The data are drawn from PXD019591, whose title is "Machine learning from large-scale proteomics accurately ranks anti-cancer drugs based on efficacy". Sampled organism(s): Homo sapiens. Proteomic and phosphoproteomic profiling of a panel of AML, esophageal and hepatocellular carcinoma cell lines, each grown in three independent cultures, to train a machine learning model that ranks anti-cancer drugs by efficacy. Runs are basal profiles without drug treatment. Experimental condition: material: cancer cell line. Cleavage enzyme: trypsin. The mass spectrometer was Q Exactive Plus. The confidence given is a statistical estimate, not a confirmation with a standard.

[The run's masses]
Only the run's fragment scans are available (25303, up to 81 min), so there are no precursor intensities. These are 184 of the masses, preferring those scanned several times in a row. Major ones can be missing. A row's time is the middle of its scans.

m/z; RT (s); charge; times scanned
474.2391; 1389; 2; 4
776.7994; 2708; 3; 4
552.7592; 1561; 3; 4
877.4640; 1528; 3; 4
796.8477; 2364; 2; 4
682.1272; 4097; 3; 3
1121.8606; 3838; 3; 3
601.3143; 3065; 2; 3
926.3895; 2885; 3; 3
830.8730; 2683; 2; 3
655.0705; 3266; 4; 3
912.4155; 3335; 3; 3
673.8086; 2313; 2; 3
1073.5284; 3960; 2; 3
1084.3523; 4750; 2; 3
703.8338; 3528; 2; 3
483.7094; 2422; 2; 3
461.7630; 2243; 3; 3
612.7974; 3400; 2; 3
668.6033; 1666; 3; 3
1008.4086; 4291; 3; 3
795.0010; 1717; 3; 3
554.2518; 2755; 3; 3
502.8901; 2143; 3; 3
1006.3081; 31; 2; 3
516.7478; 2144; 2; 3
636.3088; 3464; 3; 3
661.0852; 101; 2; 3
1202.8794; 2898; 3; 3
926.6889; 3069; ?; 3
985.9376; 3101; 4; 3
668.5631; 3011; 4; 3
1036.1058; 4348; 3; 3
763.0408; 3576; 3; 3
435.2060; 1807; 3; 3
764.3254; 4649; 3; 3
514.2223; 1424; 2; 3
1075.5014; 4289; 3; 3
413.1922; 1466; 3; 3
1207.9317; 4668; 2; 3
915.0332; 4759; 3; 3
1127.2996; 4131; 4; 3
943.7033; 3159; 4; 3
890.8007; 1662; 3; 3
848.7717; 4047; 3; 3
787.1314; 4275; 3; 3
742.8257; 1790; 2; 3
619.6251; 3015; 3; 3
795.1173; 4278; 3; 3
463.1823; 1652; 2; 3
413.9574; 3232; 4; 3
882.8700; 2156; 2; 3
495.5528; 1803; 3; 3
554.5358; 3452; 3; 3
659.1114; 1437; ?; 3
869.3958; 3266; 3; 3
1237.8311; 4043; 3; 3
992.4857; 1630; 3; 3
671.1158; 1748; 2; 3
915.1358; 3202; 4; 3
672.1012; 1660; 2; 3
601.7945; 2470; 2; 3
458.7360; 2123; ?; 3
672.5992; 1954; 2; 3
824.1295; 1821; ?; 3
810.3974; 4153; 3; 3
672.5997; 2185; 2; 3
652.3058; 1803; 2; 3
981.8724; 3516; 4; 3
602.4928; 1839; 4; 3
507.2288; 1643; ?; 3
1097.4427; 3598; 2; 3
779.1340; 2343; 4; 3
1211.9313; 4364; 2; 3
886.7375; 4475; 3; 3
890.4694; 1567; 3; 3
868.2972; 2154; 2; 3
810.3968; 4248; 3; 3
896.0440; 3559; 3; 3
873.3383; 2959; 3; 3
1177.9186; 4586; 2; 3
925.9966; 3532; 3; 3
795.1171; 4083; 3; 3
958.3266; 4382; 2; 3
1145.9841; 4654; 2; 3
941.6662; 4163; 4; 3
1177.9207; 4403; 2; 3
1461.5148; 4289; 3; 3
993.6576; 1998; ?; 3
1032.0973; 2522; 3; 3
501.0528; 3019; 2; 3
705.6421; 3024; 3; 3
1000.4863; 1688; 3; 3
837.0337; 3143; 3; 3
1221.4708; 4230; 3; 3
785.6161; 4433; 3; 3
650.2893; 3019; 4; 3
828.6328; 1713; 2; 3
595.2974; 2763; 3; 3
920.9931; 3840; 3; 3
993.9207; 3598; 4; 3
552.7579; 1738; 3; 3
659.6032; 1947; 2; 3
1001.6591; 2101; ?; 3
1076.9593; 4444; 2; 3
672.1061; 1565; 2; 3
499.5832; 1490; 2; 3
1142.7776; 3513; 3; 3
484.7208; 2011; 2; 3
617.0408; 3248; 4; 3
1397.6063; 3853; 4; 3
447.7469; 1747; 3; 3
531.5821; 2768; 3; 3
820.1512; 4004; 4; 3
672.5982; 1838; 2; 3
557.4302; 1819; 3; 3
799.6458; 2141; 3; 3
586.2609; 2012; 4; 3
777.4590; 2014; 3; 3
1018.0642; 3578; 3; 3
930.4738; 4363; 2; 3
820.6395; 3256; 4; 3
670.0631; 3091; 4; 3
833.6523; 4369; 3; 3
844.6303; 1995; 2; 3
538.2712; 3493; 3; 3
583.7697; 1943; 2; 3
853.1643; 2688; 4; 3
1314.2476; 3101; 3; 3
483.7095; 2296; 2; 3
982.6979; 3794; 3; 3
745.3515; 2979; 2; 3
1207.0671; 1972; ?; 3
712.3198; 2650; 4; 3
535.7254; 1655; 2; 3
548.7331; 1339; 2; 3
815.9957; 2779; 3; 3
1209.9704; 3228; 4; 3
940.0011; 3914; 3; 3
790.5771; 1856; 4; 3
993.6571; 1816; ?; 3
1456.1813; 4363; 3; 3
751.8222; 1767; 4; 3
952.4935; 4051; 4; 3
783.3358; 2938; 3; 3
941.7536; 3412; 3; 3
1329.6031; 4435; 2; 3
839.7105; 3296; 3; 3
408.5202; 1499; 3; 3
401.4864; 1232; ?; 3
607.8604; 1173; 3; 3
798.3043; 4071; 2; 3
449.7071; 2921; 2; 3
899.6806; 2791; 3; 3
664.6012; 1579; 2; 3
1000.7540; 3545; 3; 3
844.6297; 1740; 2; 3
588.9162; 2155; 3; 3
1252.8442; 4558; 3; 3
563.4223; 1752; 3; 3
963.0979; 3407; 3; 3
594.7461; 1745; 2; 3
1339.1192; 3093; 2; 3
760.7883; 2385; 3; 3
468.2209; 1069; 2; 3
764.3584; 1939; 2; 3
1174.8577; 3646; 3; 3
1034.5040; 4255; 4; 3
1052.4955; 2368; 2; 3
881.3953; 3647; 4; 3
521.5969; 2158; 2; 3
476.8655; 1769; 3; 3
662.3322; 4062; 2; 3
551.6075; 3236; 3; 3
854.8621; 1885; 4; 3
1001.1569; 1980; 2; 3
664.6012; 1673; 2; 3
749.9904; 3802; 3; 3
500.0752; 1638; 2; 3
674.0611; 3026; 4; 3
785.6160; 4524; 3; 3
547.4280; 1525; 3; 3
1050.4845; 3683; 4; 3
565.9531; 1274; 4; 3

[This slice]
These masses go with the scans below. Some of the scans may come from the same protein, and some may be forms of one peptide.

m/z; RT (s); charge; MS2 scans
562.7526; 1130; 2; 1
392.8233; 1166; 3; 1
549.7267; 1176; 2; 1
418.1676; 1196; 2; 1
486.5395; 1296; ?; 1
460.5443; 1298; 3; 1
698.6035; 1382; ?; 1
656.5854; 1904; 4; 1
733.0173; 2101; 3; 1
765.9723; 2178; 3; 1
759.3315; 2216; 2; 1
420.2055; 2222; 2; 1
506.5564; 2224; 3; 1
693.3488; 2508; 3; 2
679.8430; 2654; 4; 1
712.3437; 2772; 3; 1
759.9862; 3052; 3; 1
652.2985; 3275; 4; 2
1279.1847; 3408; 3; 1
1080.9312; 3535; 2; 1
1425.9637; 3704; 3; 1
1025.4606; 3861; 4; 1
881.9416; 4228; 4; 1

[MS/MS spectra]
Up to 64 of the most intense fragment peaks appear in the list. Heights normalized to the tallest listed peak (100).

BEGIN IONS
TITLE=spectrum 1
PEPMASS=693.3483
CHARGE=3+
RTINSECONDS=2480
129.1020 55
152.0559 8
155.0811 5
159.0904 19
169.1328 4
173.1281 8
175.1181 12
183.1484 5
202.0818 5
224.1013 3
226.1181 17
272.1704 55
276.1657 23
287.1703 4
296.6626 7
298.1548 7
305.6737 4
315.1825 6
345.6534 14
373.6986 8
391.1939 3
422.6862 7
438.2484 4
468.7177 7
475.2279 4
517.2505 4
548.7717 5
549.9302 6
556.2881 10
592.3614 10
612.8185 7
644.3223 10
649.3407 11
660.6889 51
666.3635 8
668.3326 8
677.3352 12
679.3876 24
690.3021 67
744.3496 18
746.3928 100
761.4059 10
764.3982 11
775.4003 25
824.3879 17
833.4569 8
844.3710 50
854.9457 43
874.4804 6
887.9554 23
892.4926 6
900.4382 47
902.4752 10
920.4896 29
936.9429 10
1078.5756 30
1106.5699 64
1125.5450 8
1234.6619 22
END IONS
Top hit: RPAPAVSPGSWKPGPPGS[+79.9663]PR
Conf.: high
Annotated peaks: 175.1181 = y1+ | 272.1704 = y2+ | 690.3021 = y6+ | 345.6534 = y6++ | 844.3710 = y8+ | 422.6862 = y8++ | 592.3614 = b6+ | 679.3876 = b7+ | 833.4569 = b9+ | 920.4896 = b10+ | 1106.5699 = b11+ | 1234.6619 = b12+ | 666.3635 = b13++ | 296.6626 = y6-H3PO4++ | 649.3407 = y7-H3PO4+ | 746.3928 = y8-H3PO4+ | 373.6986 = y8-H3PO4++ | 874.4804 = y9-H3PO4+ | 902.4752 = b10-H2O+ | 854.9457 = b18-H3PO4++ | 892.4926 = a10+ | 1078.5756 = a11+ | 660.6889 = precursor-H3PO4+++ | 155.0811 = internal-PG | 315.1825 = internal-WK | 556.2881 = internal-PGSWK | 159.0904 = imm W

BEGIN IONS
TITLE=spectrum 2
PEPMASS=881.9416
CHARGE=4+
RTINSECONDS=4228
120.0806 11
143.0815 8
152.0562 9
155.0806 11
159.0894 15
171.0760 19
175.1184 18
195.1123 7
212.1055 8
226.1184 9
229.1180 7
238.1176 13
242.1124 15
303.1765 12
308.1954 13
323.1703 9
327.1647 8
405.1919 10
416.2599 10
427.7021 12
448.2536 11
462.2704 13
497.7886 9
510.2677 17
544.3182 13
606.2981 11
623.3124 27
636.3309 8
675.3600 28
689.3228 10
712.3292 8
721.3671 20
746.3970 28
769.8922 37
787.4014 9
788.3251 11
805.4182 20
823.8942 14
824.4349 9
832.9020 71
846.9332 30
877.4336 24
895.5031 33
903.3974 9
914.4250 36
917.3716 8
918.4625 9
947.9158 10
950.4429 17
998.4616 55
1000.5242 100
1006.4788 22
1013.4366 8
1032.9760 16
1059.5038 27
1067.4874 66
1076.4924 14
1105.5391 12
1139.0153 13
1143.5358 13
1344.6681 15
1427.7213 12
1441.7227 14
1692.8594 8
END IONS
Top hit: AAGQVT[+79.9663]PPTPPQTAQPPLPGPPPAAVEMAMQIQR
Conf.: fairly high
Runners-up: AAGQVTPPT[+79.9663]PPQTAQPPLPGPPPAAVEMAMQIQR [very low]
Same sequence; the site is what is uncertain.
Annotated peaks (best match): 175.1184 = y1+ | 303.1765 = y2+ | 416.2599 = y3+ | 544.3182 = y4+ | 675.3600 = y5+ | 746.3970 = y6+ | 877.4336 = y7+ | 1006.4788 = y8+ | 1105.5391 = y9+ | 1344.6681 = y12+ | 1441.7227 = y13+ | 721.3671 = y13++ | 769.8922 = y14++ | 1692.8594 = y16+ | 846.9332 = y16++ | 1000.5242 = y19++ | 143.0815 = b2+ | 903.3974 = b9+ | 510.2677 = b6-H3PO4+ | 805.4182 = b9-H3PO4+ | 1427.7213 = b15-H3PO4+ | 308.1954 = internal-PPL | 323.1703 = internal-PPQ | 327.1647 = internal-PQT | 462.2704 = internal-PPLPG | 623.3124 = internal-PPQTAQ

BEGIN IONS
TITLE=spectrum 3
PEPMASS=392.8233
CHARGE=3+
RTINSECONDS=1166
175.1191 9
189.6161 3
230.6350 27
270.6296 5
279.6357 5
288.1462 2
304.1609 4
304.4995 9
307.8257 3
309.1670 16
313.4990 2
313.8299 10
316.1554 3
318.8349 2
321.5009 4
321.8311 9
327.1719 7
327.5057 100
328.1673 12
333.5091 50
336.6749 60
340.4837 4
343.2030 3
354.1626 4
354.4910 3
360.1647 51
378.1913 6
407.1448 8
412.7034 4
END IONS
Top hit: S[+79.9663]RT[+79.9663]PDRER
Conf.: high
Annotated peaks: 175.1191 = y1+ | 304.1609 = y2+ | 230.6350 = y3++ | 288.1462 = y4++ | 336.6749 = y5++ | 279.6357 = y4-NH3++ | 378.1913 = y6-H3PO4++ | 407.1448 = b3-H3PO4+ | 360.1647 = precursor-H3PO4+++

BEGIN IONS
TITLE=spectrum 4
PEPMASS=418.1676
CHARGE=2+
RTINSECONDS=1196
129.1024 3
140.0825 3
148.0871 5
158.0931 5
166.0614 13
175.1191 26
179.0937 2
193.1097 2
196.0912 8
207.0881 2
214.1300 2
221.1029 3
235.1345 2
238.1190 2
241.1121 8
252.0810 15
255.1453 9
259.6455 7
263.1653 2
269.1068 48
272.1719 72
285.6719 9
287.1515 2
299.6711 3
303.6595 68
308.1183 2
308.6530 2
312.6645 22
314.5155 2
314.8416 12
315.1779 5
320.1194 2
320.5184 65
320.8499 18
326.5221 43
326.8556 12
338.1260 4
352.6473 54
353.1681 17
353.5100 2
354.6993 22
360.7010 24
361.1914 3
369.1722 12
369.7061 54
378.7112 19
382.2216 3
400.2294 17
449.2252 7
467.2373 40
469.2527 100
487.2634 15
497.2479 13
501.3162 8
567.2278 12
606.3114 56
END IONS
Top hit: MHS[+79.9663]PAGR
Conf.: high
Annotated peaks: 175.1191 = y1+ | 400.2294 = y4+ | 567.2278 = y5+ | 352.6473 = y6++ | 269.1068 = b2+ | 158.0931 = y1-NH3+ | 214.1300 = y2-H2O+ | 382.2216 = y4-H2O+ | 469.2527 = y5-H3PO4+ | 606.3114 = y6-H3PO4+ | 303.6595 = y6-H3PO4++ | 338.1260 = b3-H3PO4+ | 241.1121 = a2+

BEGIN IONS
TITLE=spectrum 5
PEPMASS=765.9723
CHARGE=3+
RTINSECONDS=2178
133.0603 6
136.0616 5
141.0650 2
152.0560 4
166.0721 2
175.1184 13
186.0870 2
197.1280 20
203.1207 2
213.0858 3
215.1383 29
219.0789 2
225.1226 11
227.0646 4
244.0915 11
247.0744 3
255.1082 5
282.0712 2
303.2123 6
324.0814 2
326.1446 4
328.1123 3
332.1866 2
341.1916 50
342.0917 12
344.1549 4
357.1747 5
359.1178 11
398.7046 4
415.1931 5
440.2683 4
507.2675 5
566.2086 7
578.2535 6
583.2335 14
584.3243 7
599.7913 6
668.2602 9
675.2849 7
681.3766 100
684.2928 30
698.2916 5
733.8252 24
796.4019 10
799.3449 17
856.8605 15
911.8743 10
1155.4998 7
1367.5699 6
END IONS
Top hit: ELDQDMVT[+79.9663]EDEDDPGSHKR
Conf.: high
Annotated peaks: 175.1184 = y1+ | 303.2123 = y2+ | 440.2683 = y3+ | 584.3243 = y5+ | 681.3766 = y6+ | 341.1916 = y6++ | 796.4019 = y7+ | 398.7046 = y7++ | 1155.4998 = y10+ | 578.2535 = y10++ | 332.1866 = y6-H2O++ | 1367.5699 = y12-H3PO4+ | 684.2928 = y12-H3PO4++ | 733.8252 = y13-H3PO4++ | 799.3449 = y14-H3PO4++ | 856.8605 = y15-H3PO4++ | 225.1226 = b2-H2O+ | 583.2335 = b5-H2O+ | 215.1383 = a2+ | 213.0858 = internal-DP | 219.0789 = internal-DM-CO | 244.0915 = internal-DQ | 247.0744 = internal-DM | 328.1123 = internal-DDP | 357.1747 = internal-LDQ | 359.1178 = internal-DQD | 507.2675 = internal-PGSHK

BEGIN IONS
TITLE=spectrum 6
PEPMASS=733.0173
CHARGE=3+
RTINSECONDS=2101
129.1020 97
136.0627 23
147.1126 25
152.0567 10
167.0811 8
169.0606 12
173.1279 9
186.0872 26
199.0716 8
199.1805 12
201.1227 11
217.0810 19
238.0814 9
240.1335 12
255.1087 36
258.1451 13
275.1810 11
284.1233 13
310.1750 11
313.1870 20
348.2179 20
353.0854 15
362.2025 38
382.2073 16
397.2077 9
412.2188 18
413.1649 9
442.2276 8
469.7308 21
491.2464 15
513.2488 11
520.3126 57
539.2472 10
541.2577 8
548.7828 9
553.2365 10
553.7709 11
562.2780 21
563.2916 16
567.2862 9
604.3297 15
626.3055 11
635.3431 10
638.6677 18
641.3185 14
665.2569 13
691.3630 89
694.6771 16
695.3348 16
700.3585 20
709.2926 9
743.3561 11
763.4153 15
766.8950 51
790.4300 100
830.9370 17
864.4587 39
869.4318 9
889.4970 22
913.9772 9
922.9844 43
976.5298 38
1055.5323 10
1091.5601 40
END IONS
Top hit: ANS[+79.9663]PSKPSEKDSVVSLESQK
Conf.: high
Annotated peaks: 147.1126 = y1+ | 362.2025 = y3+ | 491.2464 = y4+ | 604.3297 = y5+ | 691.3630 = y6+ | 790.4300 = y7+ | 889.4970 = y8+ | 976.5298 = y9+ | 1091.5601 = y10+ | 766.8950 = y14++ | 830.9370 = y15++ | 922.9844 = y17++ | 186.0872 = b2+ | 353.0854 = b3+ | 129.1020 = y1-H2O+ | 258.1451 = y2-NH3+ | 913.9772 = y17-H2O++ | 169.0606 = b2-NH3+ | 255.1087 = b3-H3PO4+ | 567.2862 = b6-H3PO4+ | 562.2780 = b11-H3PO4++ | 869.4318 = b17-H3PO4++ | 700.3585 = precursor-H3PO4+++ | 173.1279 = internal-SL-CO | 199.0716 = internal-SE-H2O | 201.1227 = internal-SL | 217.0810 = internal-SE | 313.1870 = internal-PSK | 442.2276 = internal-KPSE

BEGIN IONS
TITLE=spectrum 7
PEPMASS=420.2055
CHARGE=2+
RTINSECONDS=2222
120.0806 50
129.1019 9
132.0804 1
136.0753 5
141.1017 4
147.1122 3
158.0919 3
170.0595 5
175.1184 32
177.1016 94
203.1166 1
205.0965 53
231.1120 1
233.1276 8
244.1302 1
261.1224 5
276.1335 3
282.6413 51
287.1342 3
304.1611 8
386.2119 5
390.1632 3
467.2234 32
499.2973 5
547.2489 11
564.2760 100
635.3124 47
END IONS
Top hit: GFAPYER
Conf.: high
Annotated peaks: 175.1184 = y1+ | 304.1611 = y2+ | 467.2234 = y3+ | 564.2760 = y4+ | 282.6413 = y4++ | 635.3124 = y5+ | 205.0965 = b2+ | 276.1335 = b3+ | 158.0919 = y1-NH3+ | 287.1342 = y2-NH3+ | 547.2489 = y4-NH3+ | 177.1016 = a2+ | 233.1276 = internal-PY-CO | 261.1224 = internal-PY | 390.1632 = internal-PYE | 120.0806 = imm F | 136.0753 = imm Y

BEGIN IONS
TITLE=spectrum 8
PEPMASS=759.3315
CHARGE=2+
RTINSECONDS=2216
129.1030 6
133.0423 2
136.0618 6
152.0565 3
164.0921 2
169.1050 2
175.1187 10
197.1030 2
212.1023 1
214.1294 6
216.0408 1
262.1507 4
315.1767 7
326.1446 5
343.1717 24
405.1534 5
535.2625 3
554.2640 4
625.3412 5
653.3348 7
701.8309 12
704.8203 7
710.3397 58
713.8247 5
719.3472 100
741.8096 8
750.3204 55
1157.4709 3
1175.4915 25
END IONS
Top hit: RGEPNVSY[+79.9663]IC[+57.0215]SR
Conf.: medium
Runners-up: RGEPNVS[+79.9663]YIC[+57.0215]SR [very low]
Same sequence; the site is what is uncertain.
Annotated peaks (best match): 175.1187 = y1+ | 262.1507 = y2+ | 535.2625 = y4+ | 1175.4915 = y9+ | 214.1294 = b2+ | 343.1717 = b3+ | 554.2640 = b5+ | 653.3348 = b6+ | 405.1534 = y3-NH3+ | 1157.4709 = y9-H2O+ | 197.1030 = b2-NH3+ | 326.1446 = b3-NH3+ | 315.1767 = a3+ | 625.3412 = a6+ | 710.3397 = precursor-H3PO4++ | 750.3204 = precursor-H2O++ | 212.1023 = internal-PN | 133.0423 = imm C(cam) | 216.0408 = imm Y(ph)

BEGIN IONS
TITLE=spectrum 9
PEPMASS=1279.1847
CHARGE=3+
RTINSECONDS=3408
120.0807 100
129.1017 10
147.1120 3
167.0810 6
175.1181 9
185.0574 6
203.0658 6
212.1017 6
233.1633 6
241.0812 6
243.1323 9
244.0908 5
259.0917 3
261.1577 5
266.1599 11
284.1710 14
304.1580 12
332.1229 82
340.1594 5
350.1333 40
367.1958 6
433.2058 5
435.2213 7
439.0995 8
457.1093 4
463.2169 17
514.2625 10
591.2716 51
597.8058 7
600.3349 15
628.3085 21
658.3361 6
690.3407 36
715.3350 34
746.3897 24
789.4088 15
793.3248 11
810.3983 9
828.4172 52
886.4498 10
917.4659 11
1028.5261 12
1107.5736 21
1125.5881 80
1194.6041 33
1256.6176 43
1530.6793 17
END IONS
Top hit: DSFIENSS[+79.9663]S[+79.9663]NC[+57.0215]TSGSSKPNSPSIS[+79.9663]PSILSNTEHK
Conf.: low
Runners-up: DSFIENSSS[+79.9663]NC[+57.0215]T[+79.9663]SGSSKPNSPSIS[+79.9663]PSILSNTEHK [very low]; DSFIENSS[+79.9663]SNC[+57.0215]T[+79.9663]SGSSKPNSPSIS[+79.9663]PSILSNTEHK [very low]
Same sequence; the site is what is uncertain.
Annotated peaks (best match): 147.1120 = y1+ | 284.1710 = y2+ | 514.2625 = y4+ | 628.3085 = y5+ | 715.3350 = y6+ | 828.4172 = y7+ | 1028.5261 = y9+ | 1125.5881 = y10+ | 203.0658 = b2+ | 350.1333 = b3+ | 463.2169 = b4+ | 129.1017 = y1-H2O+ | 266.1599 = y2-H2O+ | 1107.5736 = y10-H2O+ | 1194.6041 = y11-H3PO4+ | 597.8058 = y11-H3PO4++ | 746.3897 = y14-H3PO4++ | 185.0574 = b2-H2O+ | 332.1229 = b3-H2O+ | 435.2213 = a4+ | 212.1017 = internal-PN | 233.1633 = internal-FI-CO | 243.1323 = internal-IE | 244.0908 = internal-EN | 261.1577 = internal-FI | 120.0807 = imm F

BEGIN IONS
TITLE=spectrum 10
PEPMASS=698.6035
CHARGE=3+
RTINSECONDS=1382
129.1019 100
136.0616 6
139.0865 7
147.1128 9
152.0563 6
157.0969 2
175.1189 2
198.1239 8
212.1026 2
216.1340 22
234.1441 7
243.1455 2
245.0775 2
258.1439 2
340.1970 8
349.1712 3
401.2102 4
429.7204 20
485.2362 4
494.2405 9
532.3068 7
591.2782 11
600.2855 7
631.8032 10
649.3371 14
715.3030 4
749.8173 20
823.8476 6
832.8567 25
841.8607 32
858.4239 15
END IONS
Top hit: SKPSS[+79.9663]S[+79.9663]EEDEGPGDKQEK
Conf.: very low
Runners-up: SKPS[+79.9663]SS[+79.9663]EEDEGPGDKQEK [very low]; SKPS[+79.9663]S[+79.9663]SEEDEGPGDKQEK [very low]; S[+79.9663]KPSSS[+79.9663]EEDEGPGDKQEK [very low]
Same sequence; the site is what is uncertain.
Annotated peaks (best match): 147.1128 = y1+ | 532.3068 = y4+ | 401.2102 = y7++ | 858.4239 = y8+ | 429.7204 = y8++ | 494.2405 = y9++ | 216.1340 = b2+ | 157.0969 = b3++ | 129.1019 = y1-H2O+ | 258.1439 = y2-H2O+ | 485.2362 = y9-H2O++ | 715.3030 = y13-H3PO4++ | 198.1239 = b2-H2O+ | 212.1026 = internal-GPG

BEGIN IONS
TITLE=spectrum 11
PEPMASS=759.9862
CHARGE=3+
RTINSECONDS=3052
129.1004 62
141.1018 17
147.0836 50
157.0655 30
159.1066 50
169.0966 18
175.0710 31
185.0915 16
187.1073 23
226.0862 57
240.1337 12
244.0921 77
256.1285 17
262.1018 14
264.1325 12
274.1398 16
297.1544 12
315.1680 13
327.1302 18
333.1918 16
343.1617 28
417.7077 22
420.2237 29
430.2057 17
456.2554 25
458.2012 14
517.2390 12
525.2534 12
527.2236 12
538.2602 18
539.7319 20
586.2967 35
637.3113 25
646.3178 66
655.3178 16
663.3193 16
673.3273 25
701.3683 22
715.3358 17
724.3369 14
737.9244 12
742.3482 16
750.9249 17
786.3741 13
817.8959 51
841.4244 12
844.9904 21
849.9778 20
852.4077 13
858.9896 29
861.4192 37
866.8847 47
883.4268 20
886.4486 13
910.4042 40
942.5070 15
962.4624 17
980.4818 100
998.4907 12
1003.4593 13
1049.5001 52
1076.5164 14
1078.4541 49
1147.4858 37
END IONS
Top hit: SSSVSPSSWKS[+79.9663]PPAS[+79.9663]PESWK
Conf.: fairly high
Runners-up: SSSVSPS[+79.9663]SWKSPPAS[+79.9663]PESWK [very low]; SSSVSPSS[+79.9663]WKSPPAS[+79.9663]PESWK [very low]
Same sequence; the site is what is uncertain.
Annotated peaks (best match): 333.1918 = y2+ | 420.2237 = y3+ | 646.3178 = y5+ | 1078.4541 = y9+ | 539.7319 = y9++ | 175.0710 = b2+ | 262.1018 = b3+ | 129.1004 = y1-H2O+ | 715.3358 = y6-H3PO4+ | 786.3741 = y7-H3PO4+ | 883.4268 = y8-H3PO4+ | 980.4818 = y9-H3PO4+ | 1147.4858 = y10-H3PO4+ | 866.8847 = y15-H3PO4++ | 910.4042 = y16-H3PO4++ | 1003.4593 = y18-H3PO4++ | 244.0921 = b3-H2O+ | 343.1617 = b4-H2O+ | 256.1285 = internal-SSV-H2O | 274.1398 = internal-SSV | 458.2012 = internal-PSSW | 586.2967 = internal-PSSWK

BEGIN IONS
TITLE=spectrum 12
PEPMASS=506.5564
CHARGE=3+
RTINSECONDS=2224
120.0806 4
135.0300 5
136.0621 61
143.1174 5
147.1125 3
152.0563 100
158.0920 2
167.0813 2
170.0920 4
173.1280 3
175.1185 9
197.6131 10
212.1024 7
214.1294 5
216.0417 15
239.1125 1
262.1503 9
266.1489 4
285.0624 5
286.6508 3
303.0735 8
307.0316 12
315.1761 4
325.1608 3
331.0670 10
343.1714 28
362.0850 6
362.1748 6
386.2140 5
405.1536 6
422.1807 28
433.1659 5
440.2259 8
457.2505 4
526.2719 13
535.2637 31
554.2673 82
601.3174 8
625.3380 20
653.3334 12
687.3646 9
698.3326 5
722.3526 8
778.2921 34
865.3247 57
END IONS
Top hit: RGEPNVSY[+79.9663]IC[+57.0215]SR
Conf.: fairly high
Annotated peaks: 175.1185 = y1+ | 262.1503 = y2+ | 422.1807 = y3+ | 535.2637 = y4+ | 778.2921 = y5+ | 865.3247 = y6+ | 433.1659 = y6++ | 214.1294 = b2+ | 343.1714 = b3+ | 440.2259 = b4+ | 554.2673 = b5+ | 653.3334 = b6+ | 158.0920 = y1-NH3+ | 405.1536 = y3-NH3+ | 325.1608 = b3-H2O+ | 212.1024 = b4-NH3++ | 722.3526 = b7-H2O+ | 362.1748 = b7-NH3++ | 315.1761 = a3+ | 526.2719 = a5+ | 625.3380 = a6+ | 303.0735 = internal-SY[+79.9663]-CO | 331.0670 = internal-SY[+79.9663] | 216.0417 = imm Y(ph)

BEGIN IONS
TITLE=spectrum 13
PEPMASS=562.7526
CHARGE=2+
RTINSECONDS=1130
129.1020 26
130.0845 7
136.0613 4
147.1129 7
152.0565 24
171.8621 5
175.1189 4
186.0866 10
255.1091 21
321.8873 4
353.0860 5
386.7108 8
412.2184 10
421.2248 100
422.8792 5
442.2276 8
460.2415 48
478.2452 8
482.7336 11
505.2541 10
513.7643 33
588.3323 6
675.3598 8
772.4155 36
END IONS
Relative to scan 6, the neutral mass is about 1072.54 Da lighter. Recurring here: that scan's b2+, b3+ and y1+. Shifted by that mass, divided by the ion's charge: scan 6's y17++ to 386.7108 (y7++ here).
Top hit: ANS[+79.9663]PSKPSEK
Conf.: high
Annotated peaks: 147.1129 = y1+ | 460.2415 = y4+ | 588.3323 = y5+ | 675.3598 = y6+ | 772.4155 = y7+ | 386.7108 = y7++ | 186.0866 = b2+ | 353.0860 = b3+ | 129.1020 = y1-H2O+ | 130.0845 = y1-NH3+ | 442.2276 = y4-H2O+ | 421.2248 = y8-H3PO4++ | 478.2452 = y9-H3PO4++ | 255.1091 = b3-H3PO4+ | 513.7643 = precursor-H3PO4++

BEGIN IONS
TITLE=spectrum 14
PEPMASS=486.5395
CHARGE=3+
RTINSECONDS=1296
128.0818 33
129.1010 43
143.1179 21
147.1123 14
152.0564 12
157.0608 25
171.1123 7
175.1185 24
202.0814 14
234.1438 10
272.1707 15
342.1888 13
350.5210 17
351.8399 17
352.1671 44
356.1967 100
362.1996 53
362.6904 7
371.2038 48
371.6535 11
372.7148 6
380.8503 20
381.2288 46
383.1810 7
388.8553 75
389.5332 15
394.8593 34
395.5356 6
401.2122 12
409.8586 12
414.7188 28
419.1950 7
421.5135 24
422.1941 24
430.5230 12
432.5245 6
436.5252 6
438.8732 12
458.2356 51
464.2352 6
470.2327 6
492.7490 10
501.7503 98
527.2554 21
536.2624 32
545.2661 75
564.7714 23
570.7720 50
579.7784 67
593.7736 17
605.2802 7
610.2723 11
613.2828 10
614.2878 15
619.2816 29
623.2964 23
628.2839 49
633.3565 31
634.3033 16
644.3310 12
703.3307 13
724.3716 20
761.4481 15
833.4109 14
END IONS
Top hit: NSS[+79.9663]SSSSPSERPR
Conf.: medium
Runners-up: NSSS[+79.9663]SSSPSERPR [very low]
Same sequence; the site is what is uncertain.
Annotated peaks (best match): 175.1185 = y1+ | 272.1707 = y2+ | 371.2038 = y6++ | 414.7188 = y7++ | 458.2356 = y8++ | 501.7503 = y9++ | 545.2661 = y10++ | 202.0814 = b2+ | 724.3716 = y6-NH3+ | 362.1996 = y6-H2O++ | 362.6904 = y6-NH3++ | 492.7490 = y9-H2O++ | 536.2624 = y10-H2O++ | 579.7784 = y11-H3PO4++ | 623.2964 = y12-H3PO4++ | 470.2327 = internal-PSER

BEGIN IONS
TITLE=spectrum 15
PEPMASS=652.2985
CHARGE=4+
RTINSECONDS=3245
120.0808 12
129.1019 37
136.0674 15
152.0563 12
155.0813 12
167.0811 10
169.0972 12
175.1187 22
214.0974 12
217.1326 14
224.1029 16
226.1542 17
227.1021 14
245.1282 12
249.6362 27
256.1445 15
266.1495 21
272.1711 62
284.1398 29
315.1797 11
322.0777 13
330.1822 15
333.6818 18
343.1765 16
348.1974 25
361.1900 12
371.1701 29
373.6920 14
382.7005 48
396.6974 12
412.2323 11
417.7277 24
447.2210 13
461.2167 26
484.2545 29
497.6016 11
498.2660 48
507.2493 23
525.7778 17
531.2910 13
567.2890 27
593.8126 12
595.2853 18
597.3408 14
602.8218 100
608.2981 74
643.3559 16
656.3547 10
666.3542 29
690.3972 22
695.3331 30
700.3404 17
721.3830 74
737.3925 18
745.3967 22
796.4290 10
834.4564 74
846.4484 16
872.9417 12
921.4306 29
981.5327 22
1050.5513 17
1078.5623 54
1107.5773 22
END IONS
Top hit: KPS[+79.9663]PSESPEPWKPFPAVS[+79.9663]PEPR
Conf.: low
Runners-up: KPSPSES[+79.9663]PEPWKPFPAVS[+79.9663]PEPR [very low]; KPSPS[+79.9663]ESPEPWKPFPAVS[+79.9663]PEPR [very low]
Same sequence; the site is what is uncertain.
Annotated peaks (best match): 175.1187 = y1+ | 272.1711 = y2+ | 498.2660 = y4+ | 249.6362 = y4++ | 226.1542 = b2+ | 567.2890 = y5-H3PO4+ | 666.3542 = y6-H3PO4+ | 333.6818 = y6-H3PO4++ | 737.3925 = y7-H3PO4+ | 417.7277 = y8-H3PO4++ | 1078.5623 = y10-H3PO4+ | 745.3967 = y13-H3PO4++ | 608.2981 = b6-H3PO4+ | 695.3331 = b7-H3PO4+ | 396.6974 = b8-H3PO4++ | 921.4306 = b9-H3PO4+ | 461.2167 = b9-H3PO4++ | 872.9417 = b16-H3PO4++ | 169.0972 = internal-PA | 217.1326 = internal-PF-CO | 227.1021 = internal-PE | 245.1282 = internal-PF | 256.1445 = internal-PW-CO | 284.1398 = internal-PW | 315.1797 = internal-WK | 412.2323 = internal-PWK | 656.3547 = internal-PWKPF | 120.0808 = imm F

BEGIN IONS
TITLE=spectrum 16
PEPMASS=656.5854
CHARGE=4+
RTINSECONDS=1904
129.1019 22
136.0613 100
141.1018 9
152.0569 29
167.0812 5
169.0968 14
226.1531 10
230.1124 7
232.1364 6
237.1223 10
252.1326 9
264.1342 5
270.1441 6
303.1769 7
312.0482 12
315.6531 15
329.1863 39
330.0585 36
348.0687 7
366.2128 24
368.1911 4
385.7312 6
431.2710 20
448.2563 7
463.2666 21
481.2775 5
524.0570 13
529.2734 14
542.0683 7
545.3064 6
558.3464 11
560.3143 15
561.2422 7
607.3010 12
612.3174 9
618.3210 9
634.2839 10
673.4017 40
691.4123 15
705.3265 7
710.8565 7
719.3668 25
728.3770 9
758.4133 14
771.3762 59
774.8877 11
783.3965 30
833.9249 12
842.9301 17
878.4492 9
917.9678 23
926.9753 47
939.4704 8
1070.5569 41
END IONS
Top hit: KPAS[+79.9663]PPLPATQQEKPSQTPEAGRK
Conf.: high
Annotated peaks: 431.2710 = y4+ | 560.3143 = y5+ | 329.1863 = y6++ | 758.4133 = y7+ | 1070.5569 = y10+ | 728.3770 = y13++ | 842.9301 = y15++ | 878.4492 = y16++ | 926.9753 = y17++ | 618.3210 = y17+++ | 226.1531 = b2+ | 561.2422 = b5+ | 771.3762 = b7+ | 939.4704 = b9+ | 129.1019 = y1-H2O+ | 719.3668 = y13-H2O++ | 783.3965 = y14-H2O++ | 833.9249 = y15-H2O++ | 917.9678 = y17-H2O++ | 366.2128 = b4-H3PO4+ | 463.2666 = b5-H3PO4+ | 232.1364 = b5-H3PO4++ | 673.4017 = b7-H3PO4+ | 385.7312 = b8-H3PO4++ | 141.1018 = internal-PA-CO | 169.0968 = internal-PA | 230.1124 = internal-TQ | 252.1326 = internal-PAT-H2O | 270.1441 = internal-PAT

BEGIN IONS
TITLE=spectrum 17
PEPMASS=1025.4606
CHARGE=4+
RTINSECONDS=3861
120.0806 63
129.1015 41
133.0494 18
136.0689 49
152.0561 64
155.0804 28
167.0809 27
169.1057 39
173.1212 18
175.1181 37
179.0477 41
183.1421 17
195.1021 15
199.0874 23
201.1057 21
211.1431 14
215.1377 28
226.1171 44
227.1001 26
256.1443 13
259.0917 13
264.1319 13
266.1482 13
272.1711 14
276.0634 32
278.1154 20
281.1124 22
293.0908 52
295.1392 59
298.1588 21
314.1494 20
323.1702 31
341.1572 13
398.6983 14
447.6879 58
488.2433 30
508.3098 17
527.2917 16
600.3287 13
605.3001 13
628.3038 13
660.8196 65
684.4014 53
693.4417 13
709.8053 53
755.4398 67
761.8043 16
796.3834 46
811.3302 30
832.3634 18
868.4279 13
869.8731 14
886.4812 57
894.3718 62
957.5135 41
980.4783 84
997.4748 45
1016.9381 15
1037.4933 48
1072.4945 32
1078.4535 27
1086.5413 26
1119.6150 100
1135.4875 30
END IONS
Top hit: QSHFPETLGPPSASS[+79.9663]PESPVLAASPEPWGPSPAAS[+79.9663]PESR
Conf.: very low
Runners-up: QSHFPETLGPPSASSPES[+79.9663]PVLAASPEPWGPSPAAS[+79.9663]PESR [very low]; QSHFPETLGPPSASSPESPVLAAS[+79.9663]PEPWGPSPAAS[+79.9663]PESR [very low]; QSHFPETLGPPSAS[+79.9663]SPESPVLAASPEPWGPSPAAS[+79.9663]PESR [very low]
Same sequence; the site is what is uncertain.
Annotated peaks (best match): 175.1181 = y1+ | 488.2433 = y4+ | 894.3718 = y8+ | 447.6879 = y8++ | 1078.4535 = y10+ | 1135.4875 = y11+ | 709.8053 = y13++ | 997.4748 = b9+ | 628.3038 = y6-H3PO4+ | 796.3834 = y8-H3PO4+ | 398.6983 = y8-H3PO4++ | 980.4783 = y10-H3PO4+ | 1037.4933 = y11-H3PO4+ | 660.8196 = y13-H3PO4++ | 1086.5413 = y22-H3PO4++ | 341.1572 = internal-PWG | 120.0806 = imm F

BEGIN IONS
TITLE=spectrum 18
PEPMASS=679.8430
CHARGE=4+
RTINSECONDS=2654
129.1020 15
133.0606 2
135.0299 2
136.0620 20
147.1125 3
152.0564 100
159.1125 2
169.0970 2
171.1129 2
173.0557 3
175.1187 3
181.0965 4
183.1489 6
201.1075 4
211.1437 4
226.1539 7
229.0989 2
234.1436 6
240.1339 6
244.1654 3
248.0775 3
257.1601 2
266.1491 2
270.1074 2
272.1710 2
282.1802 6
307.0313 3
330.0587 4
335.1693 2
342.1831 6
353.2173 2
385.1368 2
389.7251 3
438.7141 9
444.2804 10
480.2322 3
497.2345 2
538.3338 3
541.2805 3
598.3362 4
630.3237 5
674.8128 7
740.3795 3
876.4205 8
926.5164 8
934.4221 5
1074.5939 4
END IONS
Top hit: MPLAQKPALAPKPTSQT[+79.9663]PPAS[+79.9663]PLSK
Conf.: medium
Runners-up: MPLAQKPALAPKPTS[+79.9663]QTPPAS[+79.9663]PLSK [very low]
Same sequence; the site is what is uncertain.
Annotated peaks (best match): 147.1125 = y1+ | 234.1436 = y2+ | 444.2804 = y4+ | 876.4205 = y8+ | 438.7141 = y8++ | 229.0989 = b2+ | 342.1831 = b3+ | 541.2805 = b5+ | 129.1020 = y1-H2O+ | 389.7251 = y8-H3PO4++ | 480.2322 = y9-H3PO4++ | 201.1075 = a2+

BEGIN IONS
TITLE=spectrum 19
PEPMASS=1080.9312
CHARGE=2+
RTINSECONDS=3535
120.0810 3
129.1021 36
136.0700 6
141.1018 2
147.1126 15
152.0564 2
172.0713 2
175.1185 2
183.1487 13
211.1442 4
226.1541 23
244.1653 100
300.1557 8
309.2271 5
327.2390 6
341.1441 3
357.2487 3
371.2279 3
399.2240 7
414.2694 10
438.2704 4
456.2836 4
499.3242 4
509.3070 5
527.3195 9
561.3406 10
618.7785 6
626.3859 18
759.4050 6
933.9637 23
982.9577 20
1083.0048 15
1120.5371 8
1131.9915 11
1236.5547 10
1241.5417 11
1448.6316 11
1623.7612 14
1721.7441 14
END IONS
Top hit: KVVEAVNS[+79.9663]DS[+79.9663]DS[+79.9663]EFGIPK
Conf.: fairly high
Annotated peaks: 147.1126 = y1+ | 244.1653 = y2+ | 357.2487 = y3+ | 414.2694 = y4+ | 561.3406 = y5+ | 327.2390 = b3+ | 456.2836 = b4+ | 527.3195 = b5+ | 626.3859 = b6+ | 129.1021 = y1-H2O+ | 226.1541 = y2-H2O+ | 759.4050 = y7-H3PO4+ | 211.1442 = b2-NH3+ | 309.2271 = b3-H2O+ | 438.2704 = b4-H2O+ | 509.3070 = b5-H2O+ | 499.3242 = a5+ | 300.1557 = internal-VEA | 399.2240 = internal-VVEA | 120.0810 = imm F

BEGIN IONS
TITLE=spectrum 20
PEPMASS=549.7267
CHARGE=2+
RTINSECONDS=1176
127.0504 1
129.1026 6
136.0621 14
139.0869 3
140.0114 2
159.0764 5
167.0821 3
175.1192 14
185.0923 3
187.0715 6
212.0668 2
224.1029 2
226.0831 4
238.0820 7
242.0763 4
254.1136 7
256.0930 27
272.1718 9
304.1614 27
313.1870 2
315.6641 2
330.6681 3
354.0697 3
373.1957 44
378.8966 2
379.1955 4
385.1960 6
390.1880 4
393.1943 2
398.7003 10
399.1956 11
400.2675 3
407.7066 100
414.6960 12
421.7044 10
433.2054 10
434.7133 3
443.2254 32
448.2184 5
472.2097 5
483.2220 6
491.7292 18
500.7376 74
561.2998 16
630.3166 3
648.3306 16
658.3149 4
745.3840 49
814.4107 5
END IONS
Top hit: DAS[+79.9663]PSKEER
Conf.: high
Annotated peaks: 175.1192 = y1+ | 304.1614 = y2+ | 433.2054 = y3+ | 561.2998 = y4+ | 648.3306 = y5+ | 745.3840 = y6+ | 373.1957 = y6++ | 187.0715 = b2+ | 354.0697 = b3+ | 630.3166 = y5-H2O+ | 315.6641 = y5-H2O++ | 814.4107 = y7-H3PO4+ | 407.7066 = y7-H3PO4++ | 443.2254 = y8-H3PO4++ | 256.0930 = b3-H3PO4+ | 159.0764 = a2+ | 500.7376 = precursor-H3PO4++ | 167.0821 = internal-PS-H2O | 185.0923 = internal-PS | 313.1870 = internal-PSK

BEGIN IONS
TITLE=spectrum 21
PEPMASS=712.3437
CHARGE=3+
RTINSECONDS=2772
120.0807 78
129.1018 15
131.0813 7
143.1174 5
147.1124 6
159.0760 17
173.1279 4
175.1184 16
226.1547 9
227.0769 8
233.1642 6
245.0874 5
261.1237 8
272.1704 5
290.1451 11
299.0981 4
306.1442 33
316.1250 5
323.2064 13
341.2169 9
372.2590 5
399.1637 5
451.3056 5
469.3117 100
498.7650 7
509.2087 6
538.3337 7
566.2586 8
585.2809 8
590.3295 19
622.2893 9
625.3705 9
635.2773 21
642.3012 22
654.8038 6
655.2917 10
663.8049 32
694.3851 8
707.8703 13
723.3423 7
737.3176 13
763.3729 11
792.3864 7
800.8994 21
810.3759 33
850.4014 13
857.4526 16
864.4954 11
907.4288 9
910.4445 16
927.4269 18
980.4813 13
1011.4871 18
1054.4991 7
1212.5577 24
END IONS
Top hit: TGFLGEHGQLDGLSSS[+79.9663]PPKK
Conf.: high
Annotated peaks: 147.1124 = y1+ | 372.2590 = y3+ | 469.3117 = y4+ | 723.3423 = y6+ | 810.3759 = y7+ | 980.4813 = y9+ | 159.0760 = b2+ | 306.1442 = b3+ | 927.4269 = b9+ | 1212.5577 = b12+ | 129.1018 = y1-H2O+ | 538.3337 = y5-H3PO4+ | 625.3705 = y6-H3PO4+ | 131.0813 = a2+ | 226.1547 = internal-PK | 323.2064 = internal-PPK | 120.0807 = imm F

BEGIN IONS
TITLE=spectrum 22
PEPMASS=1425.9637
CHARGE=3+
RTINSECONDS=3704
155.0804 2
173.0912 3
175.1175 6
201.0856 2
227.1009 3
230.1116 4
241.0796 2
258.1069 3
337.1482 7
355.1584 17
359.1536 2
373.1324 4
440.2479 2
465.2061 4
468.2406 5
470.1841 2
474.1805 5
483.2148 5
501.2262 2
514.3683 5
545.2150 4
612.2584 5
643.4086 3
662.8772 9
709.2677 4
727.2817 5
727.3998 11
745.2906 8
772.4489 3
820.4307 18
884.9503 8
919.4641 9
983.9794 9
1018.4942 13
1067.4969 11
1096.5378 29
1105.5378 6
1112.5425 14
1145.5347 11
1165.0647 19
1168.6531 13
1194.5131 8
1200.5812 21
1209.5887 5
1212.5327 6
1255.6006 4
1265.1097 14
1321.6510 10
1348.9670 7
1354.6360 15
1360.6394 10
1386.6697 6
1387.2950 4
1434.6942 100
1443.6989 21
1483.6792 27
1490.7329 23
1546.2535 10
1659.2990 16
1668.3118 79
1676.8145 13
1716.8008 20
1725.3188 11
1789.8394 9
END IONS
Top hit: EAATQEDPEQLPELEAHGVS[+79.9663]ES[+79.9663]EGEERPVAEEEILLR
Conf.: fairly high
Annotated peaks: 175.1175 = y1+ | 514.3683 = y4+ | 643.4086 = y5+ | 772.4489 = y6+ | 1168.6531 = y10+ | 662.8772 = y11++ | 727.3998 = y12++ | 820.4307 = y14++ | 884.9503 = y15++ | 1194.5131 = y20++ | 201.0856 = b2+ | 501.2262 = b5+ | 745.2906 = b7+ | 1212.5327 = b11+ | 919.4641 = y16-H3PO4++ | 983.9794 = y17-H3PO4++ | 1145.5347 = y20-H3PO4++ | 1483.6792 = y26-H3PO4++ | 355.1584 = b4-H2O+ | 483.2148 = b5-H2O+ | 612.2584 = b6-H2O+ | 727.2817 = b7-H2O+ | 173.0912 = a2+ | 359.1536 = internal-TQE | 373.1324 = internal-QED | 468.2406 = internal-PEQL | 470.1841 = internal-QEDP | 474.1805 = internal-TQED

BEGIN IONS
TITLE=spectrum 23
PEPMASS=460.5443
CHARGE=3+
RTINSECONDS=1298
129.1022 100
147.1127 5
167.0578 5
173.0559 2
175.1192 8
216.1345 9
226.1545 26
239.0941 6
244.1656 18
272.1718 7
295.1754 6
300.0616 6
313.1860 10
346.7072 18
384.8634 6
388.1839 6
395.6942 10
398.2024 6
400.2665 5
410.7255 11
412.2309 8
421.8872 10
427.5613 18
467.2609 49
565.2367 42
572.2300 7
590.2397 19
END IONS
Top hit: SKGDSDPKPGS[+79.9663]PK
Conf.: high
Annotated peaks: 147.1127 = y1+ | 244.1656 = y2+ | 565.2367 = y5+ | 395.6942 = y7++ | 216.1345 = b2+ | 388.1839 = b4+ | 590.2397 = b6+ | 129.1022 = y1-H2O+ | 226.1545 = y2-H2O+ | 313.1860 = y3-H3PO4+ | 467.2609 = y5-H3PO4+ | 346.7072 = y7-H3PO4++ | 572.2300 = b6-H2O+ | 173.0559 = internal-GD

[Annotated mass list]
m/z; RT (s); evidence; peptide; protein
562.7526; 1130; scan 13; ANS[+79.9663]PSKPSEK; SRFBP1
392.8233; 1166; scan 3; S[+79.9663]RT[+79.9663]PDRER; DDX23
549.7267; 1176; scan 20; DAS[+79.9663]PSKEER; DDX23
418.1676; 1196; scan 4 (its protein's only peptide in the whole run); MHS[+79.9663]PAGR; RGS19 (rests on one peptide)
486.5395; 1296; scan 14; NSS[+79.9663]SSSSPSERPR (site uncertain); EML3
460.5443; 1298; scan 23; SKGDSDPKPGS[+79.9663]PK; PHF20
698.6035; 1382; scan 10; SKPSS[+79.9663]S[+79.9663]EEDEGPGDKQEK (site uncertain); XPC
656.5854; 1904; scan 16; KPAS[+79.9663]PPLPATQQEKPSQTPEAGRK; CRACD
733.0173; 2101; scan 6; ANS[+79.9663]PSKPSEKDSVVSLESQK; SRFBP1
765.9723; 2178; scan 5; ELDQDMVT[+79.9663]EDEDDPGSHKR; BAZ1A
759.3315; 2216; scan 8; RGEPNVSY[+79.9663]IC[+57.0215]SR (site uncertain); GSK3A (or a close relative)
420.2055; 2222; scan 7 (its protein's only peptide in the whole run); GFAPYER; RPL36 (rests on one peptide)
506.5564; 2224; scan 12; RGEPNVSY[+79.9663]IC[+57.0215]SR; GSK3A (or a close relative)
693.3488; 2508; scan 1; RPAPAVSPGSWKPGPPGS[+79.9663]PR; CHAMP1
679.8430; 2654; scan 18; MPLAQKPALAPKPTSQT[+79.9663]PPAS[+79.9663]PLSK (site uncertain); CRACD
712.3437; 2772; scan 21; TGFLGEHGQLDGLSSS[+79.9663]PPKK; UBXN7
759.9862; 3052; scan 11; SSSVSPSSWKS[+79.9663]PPAS[+79.9663]PESWK (site uncertain); CHAMP1
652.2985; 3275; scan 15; KPS[+79.9663]PSESPEPWKPFPAVS[+79.9663]PEPR (site uncertain); CHAMP1
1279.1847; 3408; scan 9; DSFIENSS[+79.9663]S[+79.9663]NC[+57.0215]TSGSSKPNSPSIS[+79.9663]PSILSNTEHK (site uncertain); ATXN2
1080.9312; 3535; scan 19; KVVEAVNS[+79.9663]DS[+79.9663]DS[+79.9663]EFGIPK; TOP2B
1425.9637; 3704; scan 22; EAATQEDPEQLPELEAHGVS[+79.9663]ES[+79.9663]EGEERPVAEEEILLR; UTP14A
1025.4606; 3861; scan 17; QSHFPETLGPPSASS[+79.9663]PESPVLAASPEPWGPSPAAS[+79.9663]PESR (only a guess); CHAMP1, if the peptide is right
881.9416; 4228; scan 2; AAGQVT[+79.9663]PPTPPQTAQPPLPGPPPAAVEMAMQIQR (site uncertain); EP300

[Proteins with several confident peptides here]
- Scans 1, 11 and 15: 3 peptides of Chromosome alignment-maintaining phosphoprotein 1 (CHAMP1, Q96JM3). These scans cover residues 280-321 and 372-391 of its 812 residues. Scan 17 may belong here too.
- Scans 3 and 20: 2 peptides of Probable ATP-dependent RNA helicase DDX23 (DDX23, Q9BUQ8). These scans cover residues 12-20 and 23-30 of its 820 residues.
- Scans 6 and 13: 2 peptides of Serum response factor-binding protein 1 (SRFBP1, Q8NEF9). These scans cover residues 201-220 of its 429 residues.
- Scans 16 and 18: 2 peptides of Capping protein-inhibiting regulator of actin dynamics (CRACD, Q6ZU35). These scans cover residues 955-979 and 1039-1062 of its 1233 residues.